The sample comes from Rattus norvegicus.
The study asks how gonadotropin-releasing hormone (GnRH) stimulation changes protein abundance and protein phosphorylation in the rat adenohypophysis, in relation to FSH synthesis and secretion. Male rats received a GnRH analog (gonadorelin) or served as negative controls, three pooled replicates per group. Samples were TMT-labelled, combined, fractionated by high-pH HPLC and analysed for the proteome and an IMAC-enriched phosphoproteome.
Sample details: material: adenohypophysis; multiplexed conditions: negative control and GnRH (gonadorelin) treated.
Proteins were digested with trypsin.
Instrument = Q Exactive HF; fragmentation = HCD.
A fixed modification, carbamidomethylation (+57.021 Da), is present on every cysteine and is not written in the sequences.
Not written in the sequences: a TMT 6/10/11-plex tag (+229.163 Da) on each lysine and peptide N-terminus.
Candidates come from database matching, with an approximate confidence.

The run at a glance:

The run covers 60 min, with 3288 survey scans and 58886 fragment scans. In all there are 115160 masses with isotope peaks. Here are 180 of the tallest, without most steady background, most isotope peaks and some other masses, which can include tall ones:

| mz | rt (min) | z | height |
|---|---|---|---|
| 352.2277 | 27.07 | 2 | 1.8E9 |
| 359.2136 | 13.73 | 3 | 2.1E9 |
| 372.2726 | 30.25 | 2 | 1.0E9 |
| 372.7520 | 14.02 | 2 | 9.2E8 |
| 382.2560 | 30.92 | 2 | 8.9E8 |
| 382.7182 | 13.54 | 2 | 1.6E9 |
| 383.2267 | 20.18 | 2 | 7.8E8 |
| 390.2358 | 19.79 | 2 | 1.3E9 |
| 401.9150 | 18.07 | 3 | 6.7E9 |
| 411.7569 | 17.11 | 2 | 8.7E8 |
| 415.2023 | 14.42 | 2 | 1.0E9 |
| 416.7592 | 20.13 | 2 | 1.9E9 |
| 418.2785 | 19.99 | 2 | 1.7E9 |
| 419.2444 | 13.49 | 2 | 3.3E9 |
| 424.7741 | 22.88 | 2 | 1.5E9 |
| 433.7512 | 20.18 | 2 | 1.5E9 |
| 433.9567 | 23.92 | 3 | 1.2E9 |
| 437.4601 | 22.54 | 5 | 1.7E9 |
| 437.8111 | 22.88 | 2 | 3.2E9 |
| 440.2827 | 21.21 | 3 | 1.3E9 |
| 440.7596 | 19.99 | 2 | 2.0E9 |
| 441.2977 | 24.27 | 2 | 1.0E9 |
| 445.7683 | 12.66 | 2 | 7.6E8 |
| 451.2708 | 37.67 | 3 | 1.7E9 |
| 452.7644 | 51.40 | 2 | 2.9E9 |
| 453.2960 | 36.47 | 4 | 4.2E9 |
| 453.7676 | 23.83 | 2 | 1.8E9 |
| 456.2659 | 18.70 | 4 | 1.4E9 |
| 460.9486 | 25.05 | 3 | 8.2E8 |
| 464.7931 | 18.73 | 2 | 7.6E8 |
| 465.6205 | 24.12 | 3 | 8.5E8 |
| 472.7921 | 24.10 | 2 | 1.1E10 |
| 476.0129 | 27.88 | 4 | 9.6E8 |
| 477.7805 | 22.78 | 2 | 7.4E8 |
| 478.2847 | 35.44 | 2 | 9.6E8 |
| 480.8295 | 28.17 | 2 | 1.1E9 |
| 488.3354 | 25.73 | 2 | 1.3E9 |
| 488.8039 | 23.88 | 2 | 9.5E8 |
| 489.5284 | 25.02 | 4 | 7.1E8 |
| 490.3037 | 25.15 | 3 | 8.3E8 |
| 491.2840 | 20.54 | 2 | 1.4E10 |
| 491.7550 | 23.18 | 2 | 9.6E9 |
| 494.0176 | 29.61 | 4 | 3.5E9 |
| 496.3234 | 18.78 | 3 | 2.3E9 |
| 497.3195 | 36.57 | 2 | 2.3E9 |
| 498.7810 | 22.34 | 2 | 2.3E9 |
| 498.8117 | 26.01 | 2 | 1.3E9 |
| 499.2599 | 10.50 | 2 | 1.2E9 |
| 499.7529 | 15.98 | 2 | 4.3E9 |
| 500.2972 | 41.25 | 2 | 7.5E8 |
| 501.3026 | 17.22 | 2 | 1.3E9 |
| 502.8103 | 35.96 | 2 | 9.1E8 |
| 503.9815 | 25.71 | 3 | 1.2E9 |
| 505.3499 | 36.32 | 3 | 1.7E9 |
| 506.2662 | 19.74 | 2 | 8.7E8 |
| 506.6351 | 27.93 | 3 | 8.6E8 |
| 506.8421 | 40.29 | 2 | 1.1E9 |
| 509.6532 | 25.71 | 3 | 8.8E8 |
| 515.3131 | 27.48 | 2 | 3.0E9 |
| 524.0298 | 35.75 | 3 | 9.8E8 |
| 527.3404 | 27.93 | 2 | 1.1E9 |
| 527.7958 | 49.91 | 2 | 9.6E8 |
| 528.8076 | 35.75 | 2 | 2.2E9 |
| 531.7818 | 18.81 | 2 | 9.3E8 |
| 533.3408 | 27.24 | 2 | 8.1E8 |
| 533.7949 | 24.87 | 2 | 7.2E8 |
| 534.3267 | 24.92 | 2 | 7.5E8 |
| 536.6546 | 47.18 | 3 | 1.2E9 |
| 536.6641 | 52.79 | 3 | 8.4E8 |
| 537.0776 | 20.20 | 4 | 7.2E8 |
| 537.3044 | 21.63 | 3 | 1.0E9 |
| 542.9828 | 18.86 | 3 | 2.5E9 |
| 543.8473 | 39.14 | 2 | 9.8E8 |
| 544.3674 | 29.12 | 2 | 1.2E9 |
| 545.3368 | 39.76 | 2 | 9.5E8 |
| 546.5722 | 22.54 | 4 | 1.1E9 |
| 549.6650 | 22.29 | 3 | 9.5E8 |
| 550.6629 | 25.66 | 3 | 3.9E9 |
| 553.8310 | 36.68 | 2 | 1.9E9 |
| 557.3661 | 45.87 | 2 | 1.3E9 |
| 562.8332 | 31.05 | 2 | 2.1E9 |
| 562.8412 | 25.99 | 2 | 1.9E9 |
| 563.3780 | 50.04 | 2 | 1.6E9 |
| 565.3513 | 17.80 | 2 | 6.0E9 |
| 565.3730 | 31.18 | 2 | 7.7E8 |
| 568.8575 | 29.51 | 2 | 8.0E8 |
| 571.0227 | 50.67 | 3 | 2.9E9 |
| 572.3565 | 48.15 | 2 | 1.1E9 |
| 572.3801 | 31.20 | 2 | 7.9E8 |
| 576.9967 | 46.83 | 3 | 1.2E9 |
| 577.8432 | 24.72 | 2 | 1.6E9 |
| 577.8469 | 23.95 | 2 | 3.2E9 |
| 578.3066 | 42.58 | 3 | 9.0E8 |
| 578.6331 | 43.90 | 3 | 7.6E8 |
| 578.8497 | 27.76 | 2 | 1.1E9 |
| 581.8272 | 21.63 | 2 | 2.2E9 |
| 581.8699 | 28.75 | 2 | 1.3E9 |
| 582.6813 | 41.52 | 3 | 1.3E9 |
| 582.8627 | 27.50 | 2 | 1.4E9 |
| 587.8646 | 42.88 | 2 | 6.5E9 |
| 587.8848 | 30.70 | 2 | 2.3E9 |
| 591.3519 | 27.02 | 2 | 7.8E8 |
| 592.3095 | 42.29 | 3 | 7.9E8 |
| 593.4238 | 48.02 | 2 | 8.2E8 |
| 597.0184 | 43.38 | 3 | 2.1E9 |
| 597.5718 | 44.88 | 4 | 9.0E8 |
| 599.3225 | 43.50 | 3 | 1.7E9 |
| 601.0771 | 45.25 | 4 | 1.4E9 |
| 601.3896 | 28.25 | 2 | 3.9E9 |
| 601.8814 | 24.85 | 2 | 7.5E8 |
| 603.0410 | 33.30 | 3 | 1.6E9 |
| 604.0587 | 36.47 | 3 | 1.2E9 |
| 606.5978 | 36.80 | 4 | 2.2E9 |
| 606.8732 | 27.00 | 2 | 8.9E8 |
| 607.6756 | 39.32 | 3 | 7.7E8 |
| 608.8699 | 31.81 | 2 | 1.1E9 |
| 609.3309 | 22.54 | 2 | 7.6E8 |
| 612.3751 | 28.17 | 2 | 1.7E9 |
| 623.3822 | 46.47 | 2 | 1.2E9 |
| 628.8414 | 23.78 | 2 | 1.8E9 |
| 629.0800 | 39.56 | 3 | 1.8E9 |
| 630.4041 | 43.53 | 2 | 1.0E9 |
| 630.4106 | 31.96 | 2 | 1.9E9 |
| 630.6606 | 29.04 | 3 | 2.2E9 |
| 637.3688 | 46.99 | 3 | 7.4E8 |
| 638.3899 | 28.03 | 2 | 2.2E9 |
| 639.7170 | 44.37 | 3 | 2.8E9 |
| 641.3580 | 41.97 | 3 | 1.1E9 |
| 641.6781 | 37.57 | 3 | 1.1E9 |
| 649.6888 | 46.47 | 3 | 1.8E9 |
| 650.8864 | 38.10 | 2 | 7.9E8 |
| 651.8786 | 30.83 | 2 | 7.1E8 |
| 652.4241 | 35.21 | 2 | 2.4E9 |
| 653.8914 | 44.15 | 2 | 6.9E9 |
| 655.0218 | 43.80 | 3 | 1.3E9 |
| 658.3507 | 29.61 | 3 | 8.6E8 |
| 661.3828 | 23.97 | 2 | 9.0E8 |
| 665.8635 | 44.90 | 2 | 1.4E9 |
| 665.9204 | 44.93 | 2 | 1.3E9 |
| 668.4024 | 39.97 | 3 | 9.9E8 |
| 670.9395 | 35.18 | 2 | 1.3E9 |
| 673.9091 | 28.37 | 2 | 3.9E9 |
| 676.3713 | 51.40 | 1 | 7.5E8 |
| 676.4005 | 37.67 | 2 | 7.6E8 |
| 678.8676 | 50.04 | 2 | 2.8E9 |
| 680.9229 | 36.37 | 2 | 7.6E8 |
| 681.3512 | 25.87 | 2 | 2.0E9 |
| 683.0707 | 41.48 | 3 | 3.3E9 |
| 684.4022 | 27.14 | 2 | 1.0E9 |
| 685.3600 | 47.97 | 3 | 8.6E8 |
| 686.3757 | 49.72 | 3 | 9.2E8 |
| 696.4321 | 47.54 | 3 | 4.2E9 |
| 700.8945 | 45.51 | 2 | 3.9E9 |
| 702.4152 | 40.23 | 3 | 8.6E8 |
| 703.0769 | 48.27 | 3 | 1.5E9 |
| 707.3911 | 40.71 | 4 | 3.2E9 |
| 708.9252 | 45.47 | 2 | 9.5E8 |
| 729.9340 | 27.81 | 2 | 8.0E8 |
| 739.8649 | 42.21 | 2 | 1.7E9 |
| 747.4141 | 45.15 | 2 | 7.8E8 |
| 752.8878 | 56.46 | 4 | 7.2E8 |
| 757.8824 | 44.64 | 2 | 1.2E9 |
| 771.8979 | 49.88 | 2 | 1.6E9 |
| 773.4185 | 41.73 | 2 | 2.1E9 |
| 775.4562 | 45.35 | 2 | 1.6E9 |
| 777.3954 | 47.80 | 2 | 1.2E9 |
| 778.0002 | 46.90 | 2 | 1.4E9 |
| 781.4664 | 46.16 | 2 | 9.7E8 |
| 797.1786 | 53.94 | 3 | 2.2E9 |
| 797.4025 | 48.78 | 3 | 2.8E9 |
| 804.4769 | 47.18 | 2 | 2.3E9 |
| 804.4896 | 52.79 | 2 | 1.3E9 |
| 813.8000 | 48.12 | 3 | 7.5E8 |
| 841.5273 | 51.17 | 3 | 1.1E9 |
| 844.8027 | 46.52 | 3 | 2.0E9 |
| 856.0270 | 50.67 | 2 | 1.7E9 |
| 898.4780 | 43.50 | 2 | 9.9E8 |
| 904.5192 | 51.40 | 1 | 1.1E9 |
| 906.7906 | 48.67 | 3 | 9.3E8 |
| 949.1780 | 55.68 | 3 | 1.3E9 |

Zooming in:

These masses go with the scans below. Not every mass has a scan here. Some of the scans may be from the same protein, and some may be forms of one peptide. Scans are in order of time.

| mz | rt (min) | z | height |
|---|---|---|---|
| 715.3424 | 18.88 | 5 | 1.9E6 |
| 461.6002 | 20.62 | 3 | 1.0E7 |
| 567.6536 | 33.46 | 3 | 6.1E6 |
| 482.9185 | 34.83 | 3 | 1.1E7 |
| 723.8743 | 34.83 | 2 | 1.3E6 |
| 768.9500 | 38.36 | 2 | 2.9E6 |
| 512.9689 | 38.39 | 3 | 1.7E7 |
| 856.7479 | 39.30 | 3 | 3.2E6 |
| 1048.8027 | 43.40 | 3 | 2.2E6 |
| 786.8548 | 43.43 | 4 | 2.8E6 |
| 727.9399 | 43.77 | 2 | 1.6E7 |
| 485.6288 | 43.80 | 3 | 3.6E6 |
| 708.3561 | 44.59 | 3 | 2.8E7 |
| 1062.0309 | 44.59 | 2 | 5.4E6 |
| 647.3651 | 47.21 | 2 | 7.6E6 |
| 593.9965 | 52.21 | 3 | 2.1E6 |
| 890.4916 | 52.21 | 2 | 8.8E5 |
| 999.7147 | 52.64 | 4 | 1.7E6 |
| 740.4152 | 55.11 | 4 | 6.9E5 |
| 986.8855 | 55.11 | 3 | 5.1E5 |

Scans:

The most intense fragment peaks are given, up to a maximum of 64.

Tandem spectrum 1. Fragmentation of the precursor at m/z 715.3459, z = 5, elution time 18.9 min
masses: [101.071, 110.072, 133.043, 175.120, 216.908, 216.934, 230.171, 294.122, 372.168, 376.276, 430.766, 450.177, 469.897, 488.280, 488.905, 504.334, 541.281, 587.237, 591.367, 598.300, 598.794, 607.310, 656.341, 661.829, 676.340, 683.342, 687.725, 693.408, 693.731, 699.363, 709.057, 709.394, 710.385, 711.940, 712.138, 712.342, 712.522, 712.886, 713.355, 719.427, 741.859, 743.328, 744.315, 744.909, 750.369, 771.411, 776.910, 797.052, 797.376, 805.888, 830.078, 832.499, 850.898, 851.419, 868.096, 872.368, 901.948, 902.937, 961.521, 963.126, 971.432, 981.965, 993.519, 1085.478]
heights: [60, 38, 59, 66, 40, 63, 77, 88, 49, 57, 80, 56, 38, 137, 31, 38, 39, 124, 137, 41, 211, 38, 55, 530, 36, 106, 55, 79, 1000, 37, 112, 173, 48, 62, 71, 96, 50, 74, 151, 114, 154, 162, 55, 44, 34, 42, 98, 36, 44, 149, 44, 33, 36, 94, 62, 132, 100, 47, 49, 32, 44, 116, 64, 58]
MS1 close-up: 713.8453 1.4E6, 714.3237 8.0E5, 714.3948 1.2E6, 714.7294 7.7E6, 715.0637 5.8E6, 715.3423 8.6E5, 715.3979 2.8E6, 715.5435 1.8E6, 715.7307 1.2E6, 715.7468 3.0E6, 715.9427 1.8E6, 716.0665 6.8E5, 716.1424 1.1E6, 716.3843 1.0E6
Candidate: KCSCSDQTGQCTCKVNVEGVHCDR
Conf.: very strong
Source protein: Laminin subunit alpha 2 (Lama2, A0A8I5ZPP7)
Peak identities:
175.12: y1
450.18: y3
587.24: y4
294.12: y4^2
743.33: y6
372.17: y6^2
872.37: y7
971.43: y8
1085.48: y9
771.41: y11^2
851.42: y12^2
901.95: y13^2
981.97: y14^2
541.28: b5^2
598.79: b6^2
713.36: b8^2
741.86: b9^2
805.89: b10^2
797.05: b14^3
830.08: b15^3
868.10: b16^3
963.13: b19^3
797.38: b10-NH3^2
711.94: parent-NH3^5
101.07: immonium Q
110.07: immonium H
133.04: immonium C(cam)
230.17: whole tag
712.14: parent-NH3^5 M+1
712.34: parent-NH3^5 M+2

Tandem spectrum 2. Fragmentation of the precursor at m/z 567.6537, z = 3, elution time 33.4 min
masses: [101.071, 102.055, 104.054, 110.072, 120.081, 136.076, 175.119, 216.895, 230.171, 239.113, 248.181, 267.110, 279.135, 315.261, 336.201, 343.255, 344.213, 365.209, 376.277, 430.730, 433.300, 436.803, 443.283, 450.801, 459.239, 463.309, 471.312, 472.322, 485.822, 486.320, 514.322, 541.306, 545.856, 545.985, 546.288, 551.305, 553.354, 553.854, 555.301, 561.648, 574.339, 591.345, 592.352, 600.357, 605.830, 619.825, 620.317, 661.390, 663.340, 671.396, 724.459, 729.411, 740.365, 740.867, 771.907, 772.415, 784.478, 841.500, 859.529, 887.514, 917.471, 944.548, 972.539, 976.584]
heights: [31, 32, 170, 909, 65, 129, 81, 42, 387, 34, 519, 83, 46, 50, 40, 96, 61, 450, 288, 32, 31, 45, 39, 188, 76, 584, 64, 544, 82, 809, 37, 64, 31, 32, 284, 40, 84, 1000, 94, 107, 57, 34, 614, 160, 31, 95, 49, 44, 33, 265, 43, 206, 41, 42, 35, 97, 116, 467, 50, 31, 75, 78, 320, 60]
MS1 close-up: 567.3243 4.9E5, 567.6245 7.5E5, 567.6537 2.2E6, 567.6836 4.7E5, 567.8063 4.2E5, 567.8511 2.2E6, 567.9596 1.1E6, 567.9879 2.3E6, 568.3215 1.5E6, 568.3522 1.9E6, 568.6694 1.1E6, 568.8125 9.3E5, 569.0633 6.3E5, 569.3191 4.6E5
Candidate: LQEALGMHESK
Conf.: very strong
Source protein: ATP-dependent RNA helicase DHX30 (Dhx30, Q5BJS0)
Peak identities:
376.28: y1
463.31: y2
592.35: y3
729.41: y4
365.21: y4^2
430.73: y5^2
917.47: y6
459.24: y6^2
551.31: y8^2
343.26: b1
471.31: b2
600.36: b3
671.40: b4
784.48: b5
841.50: b6
972.54: b7
555.30: b8^2
619.83: b9^2
663.34: b10^2
574.34: y3-H2O
315.26: a1
944.55: a7
561.65: parent-H2O^3
239.11: int(HE-CO)
267.11: int(HE)
101.07: immonium Q
102.06: immonium E
104.05: immonium M
110.07: immonium H
230.17: whole tag

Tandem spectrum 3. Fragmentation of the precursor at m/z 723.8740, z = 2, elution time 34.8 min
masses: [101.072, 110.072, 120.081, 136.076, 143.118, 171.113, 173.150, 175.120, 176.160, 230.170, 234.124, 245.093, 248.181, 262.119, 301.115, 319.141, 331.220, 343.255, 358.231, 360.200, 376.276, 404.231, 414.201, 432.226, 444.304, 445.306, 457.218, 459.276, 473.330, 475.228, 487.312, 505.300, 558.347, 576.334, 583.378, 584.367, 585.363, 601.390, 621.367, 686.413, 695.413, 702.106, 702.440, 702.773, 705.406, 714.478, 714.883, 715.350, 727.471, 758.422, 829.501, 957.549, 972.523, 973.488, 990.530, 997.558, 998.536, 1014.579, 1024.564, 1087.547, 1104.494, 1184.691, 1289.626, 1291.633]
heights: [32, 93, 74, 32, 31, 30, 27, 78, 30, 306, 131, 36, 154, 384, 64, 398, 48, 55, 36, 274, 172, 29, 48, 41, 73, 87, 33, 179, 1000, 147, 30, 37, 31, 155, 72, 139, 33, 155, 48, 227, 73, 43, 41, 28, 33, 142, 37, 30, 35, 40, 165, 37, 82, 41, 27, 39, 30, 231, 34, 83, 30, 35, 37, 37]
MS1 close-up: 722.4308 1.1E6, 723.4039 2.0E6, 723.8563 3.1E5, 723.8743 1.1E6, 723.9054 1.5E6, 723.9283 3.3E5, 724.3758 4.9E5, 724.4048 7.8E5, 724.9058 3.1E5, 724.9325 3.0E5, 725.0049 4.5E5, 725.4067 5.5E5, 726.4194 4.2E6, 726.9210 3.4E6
Candidate: LMFHVDN[Deamidated]GAGR
Conf.: very strong
Source protein: Laminin subunit alpha 2 (Lama2, A0A8I5ZPP7)
Peak identities:
175.12: y1
360.20: y4
475.23: y5
1104.49: y10
343.26: b1
621.37: b3
758.42: b4
972.52: b6
1087.55: b7
110.07: immonium H
120.08: immonium F
230.17: whole tag

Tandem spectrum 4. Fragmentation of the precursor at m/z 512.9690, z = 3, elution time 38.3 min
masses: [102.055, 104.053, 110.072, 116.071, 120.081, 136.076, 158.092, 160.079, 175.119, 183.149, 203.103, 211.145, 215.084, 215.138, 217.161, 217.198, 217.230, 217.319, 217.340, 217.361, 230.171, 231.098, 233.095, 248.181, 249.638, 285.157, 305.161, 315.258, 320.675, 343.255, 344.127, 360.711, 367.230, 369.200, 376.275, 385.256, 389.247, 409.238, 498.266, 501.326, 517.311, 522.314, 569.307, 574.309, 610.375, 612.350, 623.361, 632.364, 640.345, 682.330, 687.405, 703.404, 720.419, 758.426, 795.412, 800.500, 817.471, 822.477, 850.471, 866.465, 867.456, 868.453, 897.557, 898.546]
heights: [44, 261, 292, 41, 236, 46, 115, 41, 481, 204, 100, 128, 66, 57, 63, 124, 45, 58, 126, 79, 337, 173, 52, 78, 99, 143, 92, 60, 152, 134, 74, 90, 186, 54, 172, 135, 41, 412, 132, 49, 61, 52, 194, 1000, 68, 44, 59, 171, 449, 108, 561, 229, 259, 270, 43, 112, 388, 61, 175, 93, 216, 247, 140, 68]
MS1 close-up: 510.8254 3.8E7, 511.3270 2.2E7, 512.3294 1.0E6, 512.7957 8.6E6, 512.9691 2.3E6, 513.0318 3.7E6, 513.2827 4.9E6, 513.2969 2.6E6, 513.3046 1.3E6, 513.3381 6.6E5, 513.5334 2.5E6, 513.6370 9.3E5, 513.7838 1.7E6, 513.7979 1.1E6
Candidate: HMAAPLIGQLTR
Conf.: very strong
Source protein: Laminin subunit alpha 2 (Lama2, A0A8I5ZPP7)
Peak identities:
175.12: y1
389.25: y3
517.31: y4
687.41: y6
800.50: y7
897.56: y8
367.23: b1
498.27: b2
249.64: b2^2
569.31: b3
285.16: b3^2
640.35: b4
320.68: b4^2
369.20: b5^2
850.47: b6
158.09: y1-NH3
612.35: a4
104.05: immonium M
110.07: immonium H
230.17: whole tag
Looks chimeric with: AASDIAMTELPPTHPIR [z=4] - y3 385.26, y4 522.31, y5 623.36, y6 720.42, b6 758.43, y7 817.47

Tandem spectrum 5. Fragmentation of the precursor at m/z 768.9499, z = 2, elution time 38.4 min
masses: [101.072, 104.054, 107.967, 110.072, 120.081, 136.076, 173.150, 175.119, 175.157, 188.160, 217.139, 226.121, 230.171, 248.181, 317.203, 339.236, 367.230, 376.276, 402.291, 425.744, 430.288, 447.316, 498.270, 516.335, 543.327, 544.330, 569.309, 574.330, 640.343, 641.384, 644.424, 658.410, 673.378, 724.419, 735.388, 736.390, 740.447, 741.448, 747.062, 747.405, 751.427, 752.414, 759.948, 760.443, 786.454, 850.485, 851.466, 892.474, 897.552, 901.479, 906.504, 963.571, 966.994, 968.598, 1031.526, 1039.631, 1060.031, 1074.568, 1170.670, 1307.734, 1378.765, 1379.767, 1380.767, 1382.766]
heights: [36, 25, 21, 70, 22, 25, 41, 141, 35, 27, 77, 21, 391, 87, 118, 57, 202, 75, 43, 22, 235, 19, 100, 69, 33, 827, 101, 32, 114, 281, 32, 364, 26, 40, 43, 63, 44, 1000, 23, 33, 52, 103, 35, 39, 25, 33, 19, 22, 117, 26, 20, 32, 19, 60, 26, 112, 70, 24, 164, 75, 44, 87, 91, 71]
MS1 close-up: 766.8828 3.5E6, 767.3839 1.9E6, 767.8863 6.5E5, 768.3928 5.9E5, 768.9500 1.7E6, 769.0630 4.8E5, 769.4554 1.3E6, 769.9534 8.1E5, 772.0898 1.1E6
The same neutral mass as scan 4, in a different charge state and at about the same time. Recurring here: that scan's b1, b2, b3, b4, b6, y1 and y8.
Candidate: HMAAPLIGQLTR
Conf.: very strong
Source protein: Laminin subunit alpha 2 (Lama2, A0A8I5ZPP7)
Peak identities:
175.12: y1
574.33: y5
897.55: y8
968.60: y9
1039.63: y10
1170.67: y11
367.23: b1
498.27: b2
569.31: b3
640.34: b4
850.49: b6
425.74: b6^2
963.57: b7
673.38: b11-NH3^2
339.24: a1
759.95: parent-H2O^2
760.44: parent-NH3^2
101.07: immonium Q
104.05: immonium M
110.07: immonium H
230.17: whole tag

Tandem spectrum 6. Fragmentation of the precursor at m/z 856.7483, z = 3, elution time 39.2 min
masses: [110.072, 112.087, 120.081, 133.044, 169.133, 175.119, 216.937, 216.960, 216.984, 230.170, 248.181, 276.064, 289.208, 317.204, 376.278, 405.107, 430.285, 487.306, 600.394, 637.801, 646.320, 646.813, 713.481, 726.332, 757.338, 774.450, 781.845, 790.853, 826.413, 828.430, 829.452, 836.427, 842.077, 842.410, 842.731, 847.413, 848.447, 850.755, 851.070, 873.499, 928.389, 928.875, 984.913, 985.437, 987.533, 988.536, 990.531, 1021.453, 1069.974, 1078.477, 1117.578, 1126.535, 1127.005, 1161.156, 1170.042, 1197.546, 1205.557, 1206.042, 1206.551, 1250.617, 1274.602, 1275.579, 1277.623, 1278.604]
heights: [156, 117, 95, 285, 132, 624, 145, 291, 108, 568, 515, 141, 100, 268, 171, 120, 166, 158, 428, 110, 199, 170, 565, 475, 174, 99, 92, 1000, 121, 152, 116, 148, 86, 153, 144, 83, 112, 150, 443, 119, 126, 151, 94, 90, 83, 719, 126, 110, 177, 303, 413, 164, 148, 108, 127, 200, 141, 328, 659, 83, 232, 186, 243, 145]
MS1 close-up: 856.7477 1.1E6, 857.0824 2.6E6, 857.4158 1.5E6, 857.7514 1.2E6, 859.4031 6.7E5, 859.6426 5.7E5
Candidate: SLGLICDECPVGYTGPRCER
Conf.: very strong
Source protein: Laminin subunit alpha 2 (Lama2, A0A8I5ZPP7)
Peak identities:
175.12: y1
646.32: y11^2
726.33: y12^2
790.85: y13^2
928.39: y15^2
984.91: y16^2
1069.97: y18^2
1126.54: y19^2
317.20: b1
430.29: b2
487.31: b3
600.39: b4
713.48: b5
873.50: b6
988.54: b7
1117.58: b8
1277.62: b9
1197.55: b19^2
757.34: y6-NH3
1021.45: y8-NH3
1078.48: y9-NH3
1274.60: y11-NH3
637.80: y11-NH3^2
781.85: y13-H2O^2
289.21: a1
850.76: parent-H2O^3
851.07: parent-NH3^3
276.06: int(CD)
405.11: int(CDE)
112.09: immonium R-NH3
133.04: immonium C(cam)
230.17: whole tag

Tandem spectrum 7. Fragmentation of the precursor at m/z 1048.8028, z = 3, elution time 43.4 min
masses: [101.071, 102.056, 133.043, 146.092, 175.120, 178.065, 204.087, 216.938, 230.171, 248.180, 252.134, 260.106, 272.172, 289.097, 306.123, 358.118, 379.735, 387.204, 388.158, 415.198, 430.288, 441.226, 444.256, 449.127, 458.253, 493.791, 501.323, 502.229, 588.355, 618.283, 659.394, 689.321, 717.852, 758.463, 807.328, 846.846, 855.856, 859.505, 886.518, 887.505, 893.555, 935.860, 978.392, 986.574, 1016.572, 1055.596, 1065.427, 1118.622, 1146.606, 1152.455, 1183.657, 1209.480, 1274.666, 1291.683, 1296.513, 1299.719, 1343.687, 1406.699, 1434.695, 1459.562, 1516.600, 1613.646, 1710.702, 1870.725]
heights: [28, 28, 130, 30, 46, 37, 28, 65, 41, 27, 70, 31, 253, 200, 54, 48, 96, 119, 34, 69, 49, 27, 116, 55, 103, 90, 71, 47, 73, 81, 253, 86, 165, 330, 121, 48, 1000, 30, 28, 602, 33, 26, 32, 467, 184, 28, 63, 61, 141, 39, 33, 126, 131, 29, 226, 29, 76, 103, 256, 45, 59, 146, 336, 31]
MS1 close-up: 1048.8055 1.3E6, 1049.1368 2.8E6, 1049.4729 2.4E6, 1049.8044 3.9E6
Candidate: SIASAVEVCQCPPGYSGSSCEACWPR
Conf.: very strong
Source protein: Laminin subunit alpha 2 (Lama2, A0A8I5ZPP7)
Peak identities:
175.12: y1
272.17: y2
458.25: y3
618.28: y4
689.32: y5
978.39: y7
1065.43: y8
1152.46: y9
1209.48: y10
1296.51: y11
1516.60: y13
1613.65: y14
807.33: y14^2
1710.70: y15
855.86: y15^2
1870.73: y16
430.29: b2
501.32: b3
588.36: b4
659.39: b5
758.46: b6
887.51: b7
986.57: b8
1146.61: b9
1274.67: b10
1434.70: b11
441.23: y3-NH3
846.85: y15-H2O^2
859.51: a7
1406.70: a11
252.13: int(PPG)
260.11: int(VC)
289.10: int(CQ)
415.20: int(PPGY)
449.13: int(CQC)
502.23: int(PPGYS)
101.07: immonium Q
102.06: immonium E
133.04: immonium C(cam)
230.17: whole tag

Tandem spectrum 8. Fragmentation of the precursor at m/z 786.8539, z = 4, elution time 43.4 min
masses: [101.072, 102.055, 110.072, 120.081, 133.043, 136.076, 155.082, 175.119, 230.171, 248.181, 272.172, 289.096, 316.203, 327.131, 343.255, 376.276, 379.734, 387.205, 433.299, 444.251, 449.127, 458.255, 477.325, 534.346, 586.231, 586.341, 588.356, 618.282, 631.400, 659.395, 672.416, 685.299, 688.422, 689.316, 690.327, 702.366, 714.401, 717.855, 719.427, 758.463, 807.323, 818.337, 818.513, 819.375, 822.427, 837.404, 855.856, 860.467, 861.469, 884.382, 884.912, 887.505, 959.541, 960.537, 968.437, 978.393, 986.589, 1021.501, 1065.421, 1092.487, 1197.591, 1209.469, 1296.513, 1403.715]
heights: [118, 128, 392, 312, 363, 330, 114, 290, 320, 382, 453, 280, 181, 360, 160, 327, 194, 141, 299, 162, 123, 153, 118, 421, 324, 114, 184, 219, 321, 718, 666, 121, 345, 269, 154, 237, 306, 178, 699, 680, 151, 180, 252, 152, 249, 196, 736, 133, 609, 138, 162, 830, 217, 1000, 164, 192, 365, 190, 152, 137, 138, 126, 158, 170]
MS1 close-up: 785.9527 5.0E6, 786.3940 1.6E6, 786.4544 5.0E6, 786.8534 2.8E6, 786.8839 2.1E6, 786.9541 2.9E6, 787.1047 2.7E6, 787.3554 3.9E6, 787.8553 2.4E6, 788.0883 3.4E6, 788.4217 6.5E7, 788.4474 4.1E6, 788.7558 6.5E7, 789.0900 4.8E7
Same neutral mass as scan 7, at another charge and at about the same time. Recurring here: scan 7's y4, y5, y7, y8, y10, y11, y14^2 and y15^2.
Candidate: SIASAVEVCQCPPGYSGSSCEACWPR
Conf.: very strong
Source protein: Laminin subunit alpha 2 (Lama2, A0A8I5ZPP7)
Peak identities:
175.12: y1
272.17: y2
458.26: y3
618.28: y4
689.32: y5
978.39: y7
1065.42: y8
1209.47: y10
1296.51: y11
807.32: y14^2
855.86: y15^2
588.36: b4
659.40: b5
758.46: b6
887.51: b7
631.40: a5
449.13: int(CQC)
101.07: immonium Q
102.06: immonium E
133.04: immonium C(cam)
136.08: immonium Y
230.17: whole tag

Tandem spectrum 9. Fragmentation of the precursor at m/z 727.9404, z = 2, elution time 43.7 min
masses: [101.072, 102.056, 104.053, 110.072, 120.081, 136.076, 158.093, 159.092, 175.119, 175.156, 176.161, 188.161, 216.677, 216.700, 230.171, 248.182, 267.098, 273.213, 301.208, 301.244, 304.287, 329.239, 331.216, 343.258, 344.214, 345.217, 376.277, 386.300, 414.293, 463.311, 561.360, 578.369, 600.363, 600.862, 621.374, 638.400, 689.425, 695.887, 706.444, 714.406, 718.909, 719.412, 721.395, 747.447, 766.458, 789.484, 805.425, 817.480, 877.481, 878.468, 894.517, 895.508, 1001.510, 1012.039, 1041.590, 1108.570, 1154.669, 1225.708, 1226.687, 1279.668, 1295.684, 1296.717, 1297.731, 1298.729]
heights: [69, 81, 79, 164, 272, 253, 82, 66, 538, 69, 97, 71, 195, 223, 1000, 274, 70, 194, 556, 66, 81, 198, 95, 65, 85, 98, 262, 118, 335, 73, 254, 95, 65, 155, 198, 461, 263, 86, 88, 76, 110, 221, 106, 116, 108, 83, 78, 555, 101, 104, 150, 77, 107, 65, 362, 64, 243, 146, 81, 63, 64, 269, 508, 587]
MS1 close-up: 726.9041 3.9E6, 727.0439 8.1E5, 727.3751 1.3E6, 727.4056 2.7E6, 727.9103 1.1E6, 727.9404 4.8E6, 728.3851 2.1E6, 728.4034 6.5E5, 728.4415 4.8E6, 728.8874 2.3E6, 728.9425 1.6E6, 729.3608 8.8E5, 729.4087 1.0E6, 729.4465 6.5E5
Candidate: AIFQQPPLGVR
Conf.: very strong
Source protein: ATP-dependent RNA helicase DHX30 (Dhx30, Q5BJS0)
Peak identities:
175.12: y1
638.40: y6
766.46: y7
894.52: y8
1041.59: y9
1154.67: y10
301.21: b1
414.29: b2
561.36: b3
689.43: b4
817.48: b5
158.09: y1-NH3
621.37: y6-NH3
273.21: a1
386.30: a2
789.48: a5
101.07: immonium Q
120.08: immonium F
230.17: whole tag

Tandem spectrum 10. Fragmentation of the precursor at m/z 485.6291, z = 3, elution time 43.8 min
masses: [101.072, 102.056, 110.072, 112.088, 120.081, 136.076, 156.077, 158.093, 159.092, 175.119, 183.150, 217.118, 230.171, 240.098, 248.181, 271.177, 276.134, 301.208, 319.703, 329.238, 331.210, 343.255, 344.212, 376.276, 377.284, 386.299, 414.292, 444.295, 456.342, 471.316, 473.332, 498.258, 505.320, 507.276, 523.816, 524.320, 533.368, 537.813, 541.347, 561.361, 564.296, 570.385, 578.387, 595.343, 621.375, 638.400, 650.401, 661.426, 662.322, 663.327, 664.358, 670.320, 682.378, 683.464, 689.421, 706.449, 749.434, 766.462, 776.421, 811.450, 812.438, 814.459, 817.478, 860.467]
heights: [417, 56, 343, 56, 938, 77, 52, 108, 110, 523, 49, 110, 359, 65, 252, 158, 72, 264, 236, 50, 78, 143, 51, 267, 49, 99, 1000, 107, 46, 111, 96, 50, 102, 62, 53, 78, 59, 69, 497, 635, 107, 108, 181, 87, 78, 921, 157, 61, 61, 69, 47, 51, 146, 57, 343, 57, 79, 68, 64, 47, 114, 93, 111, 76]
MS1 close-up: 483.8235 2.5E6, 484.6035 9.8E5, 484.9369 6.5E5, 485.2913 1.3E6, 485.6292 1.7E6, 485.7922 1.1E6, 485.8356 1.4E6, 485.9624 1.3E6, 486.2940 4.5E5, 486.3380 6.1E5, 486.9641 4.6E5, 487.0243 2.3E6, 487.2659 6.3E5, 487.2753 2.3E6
The same neutral mass as scan 9, in a different charge state and at about the same time. The peaks in common include that scan's b1, b2, b3, b4, b5, y1, y6 and y7.
Candidate: AIFQQPPLGVR
Conf.: very strong
Source protein: ATP-dependent RNA helicase DHX30 (Dhx30, Q5BJS0)
Peak identities:
175.12: y1
331.21: y3
444.30: y4
541.35: y5
271.18: y5^2
638.40: y6
319.70: y6^2
766.46: y7
301.21: b1
414.29: b2
561.36: b3
689.42: b4
817.48: b5
158.09: y1-NH3
524.32: y5-NH3
621.38: y6-NH3
749.43: y7-NH3
386.30: a2
533.37: a3
661.43: a4
276.13: int(FQ)
101.07: immonium Q
112.09: immonium R-NH3
120.08: immonium F
230.17: whole tag

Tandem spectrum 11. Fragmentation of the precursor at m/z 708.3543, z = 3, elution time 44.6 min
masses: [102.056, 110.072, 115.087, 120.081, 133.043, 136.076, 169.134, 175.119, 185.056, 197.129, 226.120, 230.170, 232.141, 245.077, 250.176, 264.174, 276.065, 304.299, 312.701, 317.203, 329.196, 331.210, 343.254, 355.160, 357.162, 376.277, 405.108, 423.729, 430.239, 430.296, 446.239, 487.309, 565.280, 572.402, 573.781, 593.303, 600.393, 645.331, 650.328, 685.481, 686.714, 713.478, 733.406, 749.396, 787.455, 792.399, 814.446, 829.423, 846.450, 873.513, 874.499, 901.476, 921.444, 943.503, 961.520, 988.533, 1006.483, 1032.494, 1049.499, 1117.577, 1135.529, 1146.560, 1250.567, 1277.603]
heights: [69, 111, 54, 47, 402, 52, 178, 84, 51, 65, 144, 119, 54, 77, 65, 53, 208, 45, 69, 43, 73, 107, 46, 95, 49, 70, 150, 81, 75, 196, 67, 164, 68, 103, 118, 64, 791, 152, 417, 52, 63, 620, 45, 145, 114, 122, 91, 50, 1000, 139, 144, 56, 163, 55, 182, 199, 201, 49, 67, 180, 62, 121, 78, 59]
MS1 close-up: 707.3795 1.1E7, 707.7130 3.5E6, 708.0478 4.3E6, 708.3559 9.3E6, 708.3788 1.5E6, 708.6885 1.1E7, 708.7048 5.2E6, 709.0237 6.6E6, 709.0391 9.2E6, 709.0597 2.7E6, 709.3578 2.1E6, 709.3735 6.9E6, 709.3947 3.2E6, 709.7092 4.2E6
Against scan 6, the neutral mass is about 445.18 Da lighter. Shared peaks include scan 6's b3, b4, b5, b6, b7, b8, b9 and y1. Shifted by that mass, divided by the ion's charge: that scan's y11^2 to 423.73 (y8^2 here).
Candidate: SLGLICDECPVGYTGPR
Conf.: very strong
Source protein: Laminin subunit alpha 2 (Lama2, A0A8I5ZPP7)
Peak identities:
175.12: y1
329.20: y3
430.24: y4
593.30: y5
650.33: y6
749.40: y7
846.45: y8
423.73: y8^2
1006.48: y9
1135.53: y10
1250.57: y11
317.20: b1
487.31: b3
600.39: b4
713.48: b5
873.51: b6
988.53: b7
1117.58: b8
1277.60: b9
829.42: y8-NH3
572.40: a4
685.48: a5
169.13: int(PV-CO)
197.13: int(PV)
245.08: int(DE)
276.07: int(CD)
357.16: int(CPV)
405.11: int(CDE)
102.06: immonium E
133.04: immonium C(cam)
136.08: immonium Y
230.17: whole tag

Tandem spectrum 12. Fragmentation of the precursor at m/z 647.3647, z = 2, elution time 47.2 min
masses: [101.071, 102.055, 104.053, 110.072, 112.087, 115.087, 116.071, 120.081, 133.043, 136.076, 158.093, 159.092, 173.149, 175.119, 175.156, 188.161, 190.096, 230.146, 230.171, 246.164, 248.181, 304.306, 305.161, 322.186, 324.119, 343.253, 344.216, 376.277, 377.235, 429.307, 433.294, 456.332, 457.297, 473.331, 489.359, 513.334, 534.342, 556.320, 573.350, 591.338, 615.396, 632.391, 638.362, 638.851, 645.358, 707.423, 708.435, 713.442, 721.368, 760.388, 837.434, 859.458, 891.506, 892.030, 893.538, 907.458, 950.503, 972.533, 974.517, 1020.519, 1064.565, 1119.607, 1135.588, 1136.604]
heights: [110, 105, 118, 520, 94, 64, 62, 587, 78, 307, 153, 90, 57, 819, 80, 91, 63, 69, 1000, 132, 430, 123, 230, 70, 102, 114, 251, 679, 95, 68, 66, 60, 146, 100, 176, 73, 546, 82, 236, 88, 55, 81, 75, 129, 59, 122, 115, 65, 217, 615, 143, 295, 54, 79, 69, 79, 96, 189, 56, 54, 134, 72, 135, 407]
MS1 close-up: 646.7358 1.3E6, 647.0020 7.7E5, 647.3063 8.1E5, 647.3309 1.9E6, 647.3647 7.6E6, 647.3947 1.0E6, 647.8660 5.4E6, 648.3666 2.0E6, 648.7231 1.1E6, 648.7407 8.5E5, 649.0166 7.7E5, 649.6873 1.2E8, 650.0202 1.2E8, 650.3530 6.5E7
Candidate: NLGMDVIFR
Conf.: very strong
Source protein: Laminin subunit alpha 2 (Lama2, A0A8I5ZPP7)
Peak identities:
175.12: y1
322.19: y2
534.34: y4
837.43: y7
950.50: y8
344.22: b1
457.30: b2
645.36: b4
760.39: b5
859.46: b6
972.53: b7
1119.61: b8
158.09: y1-NH3
305.16: y2-NH3
429.31: a2
638.36: parent-H2O^2
638.85: parent-NH3^2
104.05: immonium M
112.09: immonium R-NH3
120.08: immonium F
230.17: whole tag

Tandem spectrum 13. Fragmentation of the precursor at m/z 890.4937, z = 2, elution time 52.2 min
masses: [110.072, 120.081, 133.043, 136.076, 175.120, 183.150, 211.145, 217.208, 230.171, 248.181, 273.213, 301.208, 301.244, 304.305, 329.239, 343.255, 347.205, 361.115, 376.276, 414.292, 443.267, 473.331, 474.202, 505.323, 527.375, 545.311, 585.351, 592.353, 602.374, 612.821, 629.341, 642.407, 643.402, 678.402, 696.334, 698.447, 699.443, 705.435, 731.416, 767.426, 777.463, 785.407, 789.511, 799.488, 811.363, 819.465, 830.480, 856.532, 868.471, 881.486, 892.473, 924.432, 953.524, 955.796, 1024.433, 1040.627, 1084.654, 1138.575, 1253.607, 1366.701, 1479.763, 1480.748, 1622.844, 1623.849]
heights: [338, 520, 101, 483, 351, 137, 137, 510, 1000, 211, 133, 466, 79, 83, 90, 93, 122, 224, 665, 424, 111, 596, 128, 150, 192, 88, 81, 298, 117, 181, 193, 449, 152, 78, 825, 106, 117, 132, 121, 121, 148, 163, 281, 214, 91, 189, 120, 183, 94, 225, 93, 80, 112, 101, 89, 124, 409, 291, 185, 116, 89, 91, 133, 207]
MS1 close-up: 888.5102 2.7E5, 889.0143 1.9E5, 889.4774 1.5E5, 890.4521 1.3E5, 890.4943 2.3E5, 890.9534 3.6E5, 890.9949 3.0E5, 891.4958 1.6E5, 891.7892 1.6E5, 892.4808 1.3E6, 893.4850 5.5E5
Candidate: ALIDTLLDGYETAR
Conf.: very strong
Source protein: Protein C1orf43 homolog (Q5XII8)
Peak identities:
175.12: y1
347.21: y3
696.33: y6
811.36: y7
924.43: y8
1138.58: y10
1253.61: y11
1366.70: y12
1479.76: y13
301.21: b1
414.29: b2
527.38: b3
642.41: b4
856.53: b6
1084.65: b8
273.21: a1
881.49: parent-H2O^2
136.08: immonium Y
230.17: whole tag

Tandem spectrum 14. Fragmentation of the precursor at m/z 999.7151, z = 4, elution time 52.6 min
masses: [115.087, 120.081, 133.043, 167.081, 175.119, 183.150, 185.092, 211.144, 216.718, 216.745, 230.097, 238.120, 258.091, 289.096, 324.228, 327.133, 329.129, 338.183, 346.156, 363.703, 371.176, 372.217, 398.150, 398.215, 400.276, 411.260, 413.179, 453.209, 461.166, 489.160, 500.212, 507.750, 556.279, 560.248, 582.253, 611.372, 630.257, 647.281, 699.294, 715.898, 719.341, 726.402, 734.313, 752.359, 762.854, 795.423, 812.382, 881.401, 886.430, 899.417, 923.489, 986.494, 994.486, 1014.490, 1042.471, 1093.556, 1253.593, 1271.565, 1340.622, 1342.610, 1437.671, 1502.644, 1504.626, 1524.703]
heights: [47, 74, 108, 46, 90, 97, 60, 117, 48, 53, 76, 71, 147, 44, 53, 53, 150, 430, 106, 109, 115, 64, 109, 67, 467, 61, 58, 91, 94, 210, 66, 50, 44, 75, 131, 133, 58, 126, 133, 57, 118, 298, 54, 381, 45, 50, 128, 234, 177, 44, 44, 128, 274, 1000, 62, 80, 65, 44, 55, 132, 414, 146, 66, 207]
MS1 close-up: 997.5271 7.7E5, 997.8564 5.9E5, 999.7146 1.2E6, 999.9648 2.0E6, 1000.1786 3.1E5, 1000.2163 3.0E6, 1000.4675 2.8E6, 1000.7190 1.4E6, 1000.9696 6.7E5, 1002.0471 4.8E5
Candidate: GLPNDCQPCACPLISPSNNFSPSCVLEGLEDYR
Conf.: very strong
Source protein: Laminin subunit alpha 2 (Lama2, A0A8I5ZPP7)
Peak identities:
175.12: y1
338.18: y2
453.21: y3
582.25: y4
752.36: y6
881.40: y7
994.49: y8
1093.56: y9
1253.59: y10
1340.62: y11
1437.67: y12
719.34: y12^2
1524.70: y13
762.85: y13^2
1042.47: y18^2
400.28: b2
611.37: b4
726.40: b5
886.43: b6
1014.49: b7
1271.57: b9
1342.61: b10
1502.64: b11
986.49: a7
167.08: int(SP-H2O)
183.15: int(LP-CO)
185.09: int(SP)
211.14: int(LP)
230.10: int(PC-CO)
258.09: int(PC)
289.10: int(CQ)
324.23: int(PLI)
327.13: int(PND)
329.13: int(PCA)
371.18: int(CPL)
411.26: int(PLIS)
413.18: int(PSNN)
489.16: int(PCAC)
560.25: int(PSNNF)
647.28: int(PSNNFS)
699.29: int(PCACPL)
120.08: immonium F
133.04: immonium C(cam)

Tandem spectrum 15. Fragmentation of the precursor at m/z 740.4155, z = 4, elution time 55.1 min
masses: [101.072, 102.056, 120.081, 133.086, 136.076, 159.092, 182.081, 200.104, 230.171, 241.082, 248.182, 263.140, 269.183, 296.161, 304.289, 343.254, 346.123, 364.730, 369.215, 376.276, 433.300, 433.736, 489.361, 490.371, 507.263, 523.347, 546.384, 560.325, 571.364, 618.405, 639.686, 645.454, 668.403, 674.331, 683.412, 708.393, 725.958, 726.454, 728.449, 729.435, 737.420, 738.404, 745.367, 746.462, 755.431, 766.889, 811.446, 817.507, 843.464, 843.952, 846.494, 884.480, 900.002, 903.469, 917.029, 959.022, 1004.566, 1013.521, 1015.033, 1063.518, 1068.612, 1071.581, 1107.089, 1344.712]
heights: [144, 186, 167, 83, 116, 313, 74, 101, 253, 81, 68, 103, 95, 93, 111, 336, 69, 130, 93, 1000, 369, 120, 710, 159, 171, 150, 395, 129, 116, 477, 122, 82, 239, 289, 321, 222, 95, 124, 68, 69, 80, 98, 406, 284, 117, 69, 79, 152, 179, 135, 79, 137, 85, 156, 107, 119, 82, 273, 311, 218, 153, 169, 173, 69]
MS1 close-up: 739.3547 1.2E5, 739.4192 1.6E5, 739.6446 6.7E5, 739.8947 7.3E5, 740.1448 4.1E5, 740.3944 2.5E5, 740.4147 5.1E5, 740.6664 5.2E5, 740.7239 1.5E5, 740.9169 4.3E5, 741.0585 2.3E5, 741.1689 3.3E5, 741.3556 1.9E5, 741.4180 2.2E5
Candidate: LPPMSEELSDKIDDLAQEIK
Conf.: very strong
Source protein: Laminin subunit alpha 2 (Lama2, A0A8I5ZPP7)
Peak identities:
376.28: y1
489.36: y2
618.41: y3
746.46: y4
817.51: y5
917.03: y12^2
343.25: b1
668.40: b4
755.43: b5
884.48: b6
1013.52: b7
843.46: b11^2
900.00: b12^2
1015.03: b14^2
1071.58: b15^2
1107.09: b16^2
728.45: y4-H2O
729.44: y4-NH3
364.73: y4-H2O^2
737.42: b5-H2O
200.10: int(AQ)
346.12: int(SEE)
560.33: int(SDK)
101.07: immonium Q
102.06: immonium E
230.17: whole tag

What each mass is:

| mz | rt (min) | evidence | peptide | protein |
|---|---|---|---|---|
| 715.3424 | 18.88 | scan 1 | KCSCSDQTGQCTCKVNVEGVHCDR | Lama2 |
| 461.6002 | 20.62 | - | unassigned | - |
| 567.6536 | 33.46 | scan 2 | LQEALGMHESK | Dhx30 |
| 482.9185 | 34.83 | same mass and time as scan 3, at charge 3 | LMFHVDN[Deamidated]GAGR | Lama2 |
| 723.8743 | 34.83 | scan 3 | LMFHVDN[Deamidated]GAGR | Lama2 |
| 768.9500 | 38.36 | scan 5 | HMAAPLIGQLTR | Lama2 |
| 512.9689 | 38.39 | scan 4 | HMAAPLIGQLTR | Lama2 |
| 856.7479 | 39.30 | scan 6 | SLGLICDECPVGYTGPRCER | Lama2 |
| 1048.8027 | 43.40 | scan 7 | SIASAVEVCQCPPGYSGSSCEACWPR | Lama2 |
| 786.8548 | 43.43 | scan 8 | SIASAVEVCQCPPGYSGSSCEACWPR | Lama2 |
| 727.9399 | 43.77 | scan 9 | AIFQQPPLGVR | Dhx30 |
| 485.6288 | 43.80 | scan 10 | AIFQQPPLGVR | Dhx30 |
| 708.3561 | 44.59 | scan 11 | SLGLICDECPVGYTGPR | Lama2 |
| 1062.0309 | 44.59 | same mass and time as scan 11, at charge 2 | SLGLICDECPVGYTGPR | Lama2 |
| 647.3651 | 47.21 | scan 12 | NLGMDVIFR | Lama2 |
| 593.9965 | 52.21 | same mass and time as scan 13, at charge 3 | ALIDTLLDGYETAR | Protein C1orf43 homolog (Q5XII8) |
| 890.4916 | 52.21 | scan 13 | ALIDTLLDGYETAR | Protein C1orf43 homolog (Q5XII8) |
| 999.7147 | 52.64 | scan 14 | GLPNDCQPCACPLISPSNNFSPSCVLEGLEDYR | Lama2 |
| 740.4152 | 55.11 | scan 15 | LPPMSEELSDKIDDLAQEIK | Lama2 |
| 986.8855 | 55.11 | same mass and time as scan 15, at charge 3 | LPPMSEELSDKIDDLAQEIK | Lama2 |

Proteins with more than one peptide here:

- Scans 1, 3, 4, 5, 6, 7, 8, 11, 12, 14 and 15: 9 peptides of Laminin subunit alpha 2 (Lama2, A0A8I5ZPP7). These scans cover residues 778-786, 803-828, 914-933, 1211-1234, 1377-1388, 1548-1580, 1950-1969 and 3078-3088 of its 3203 residues.
- Scans 2, 9 and 10: 2 peptides of ATP-dependent RNA helicase DHX30 (Dhx30, Q5BJS0). These scans cover residues 688-698 and 715-725 of its 1194 residues.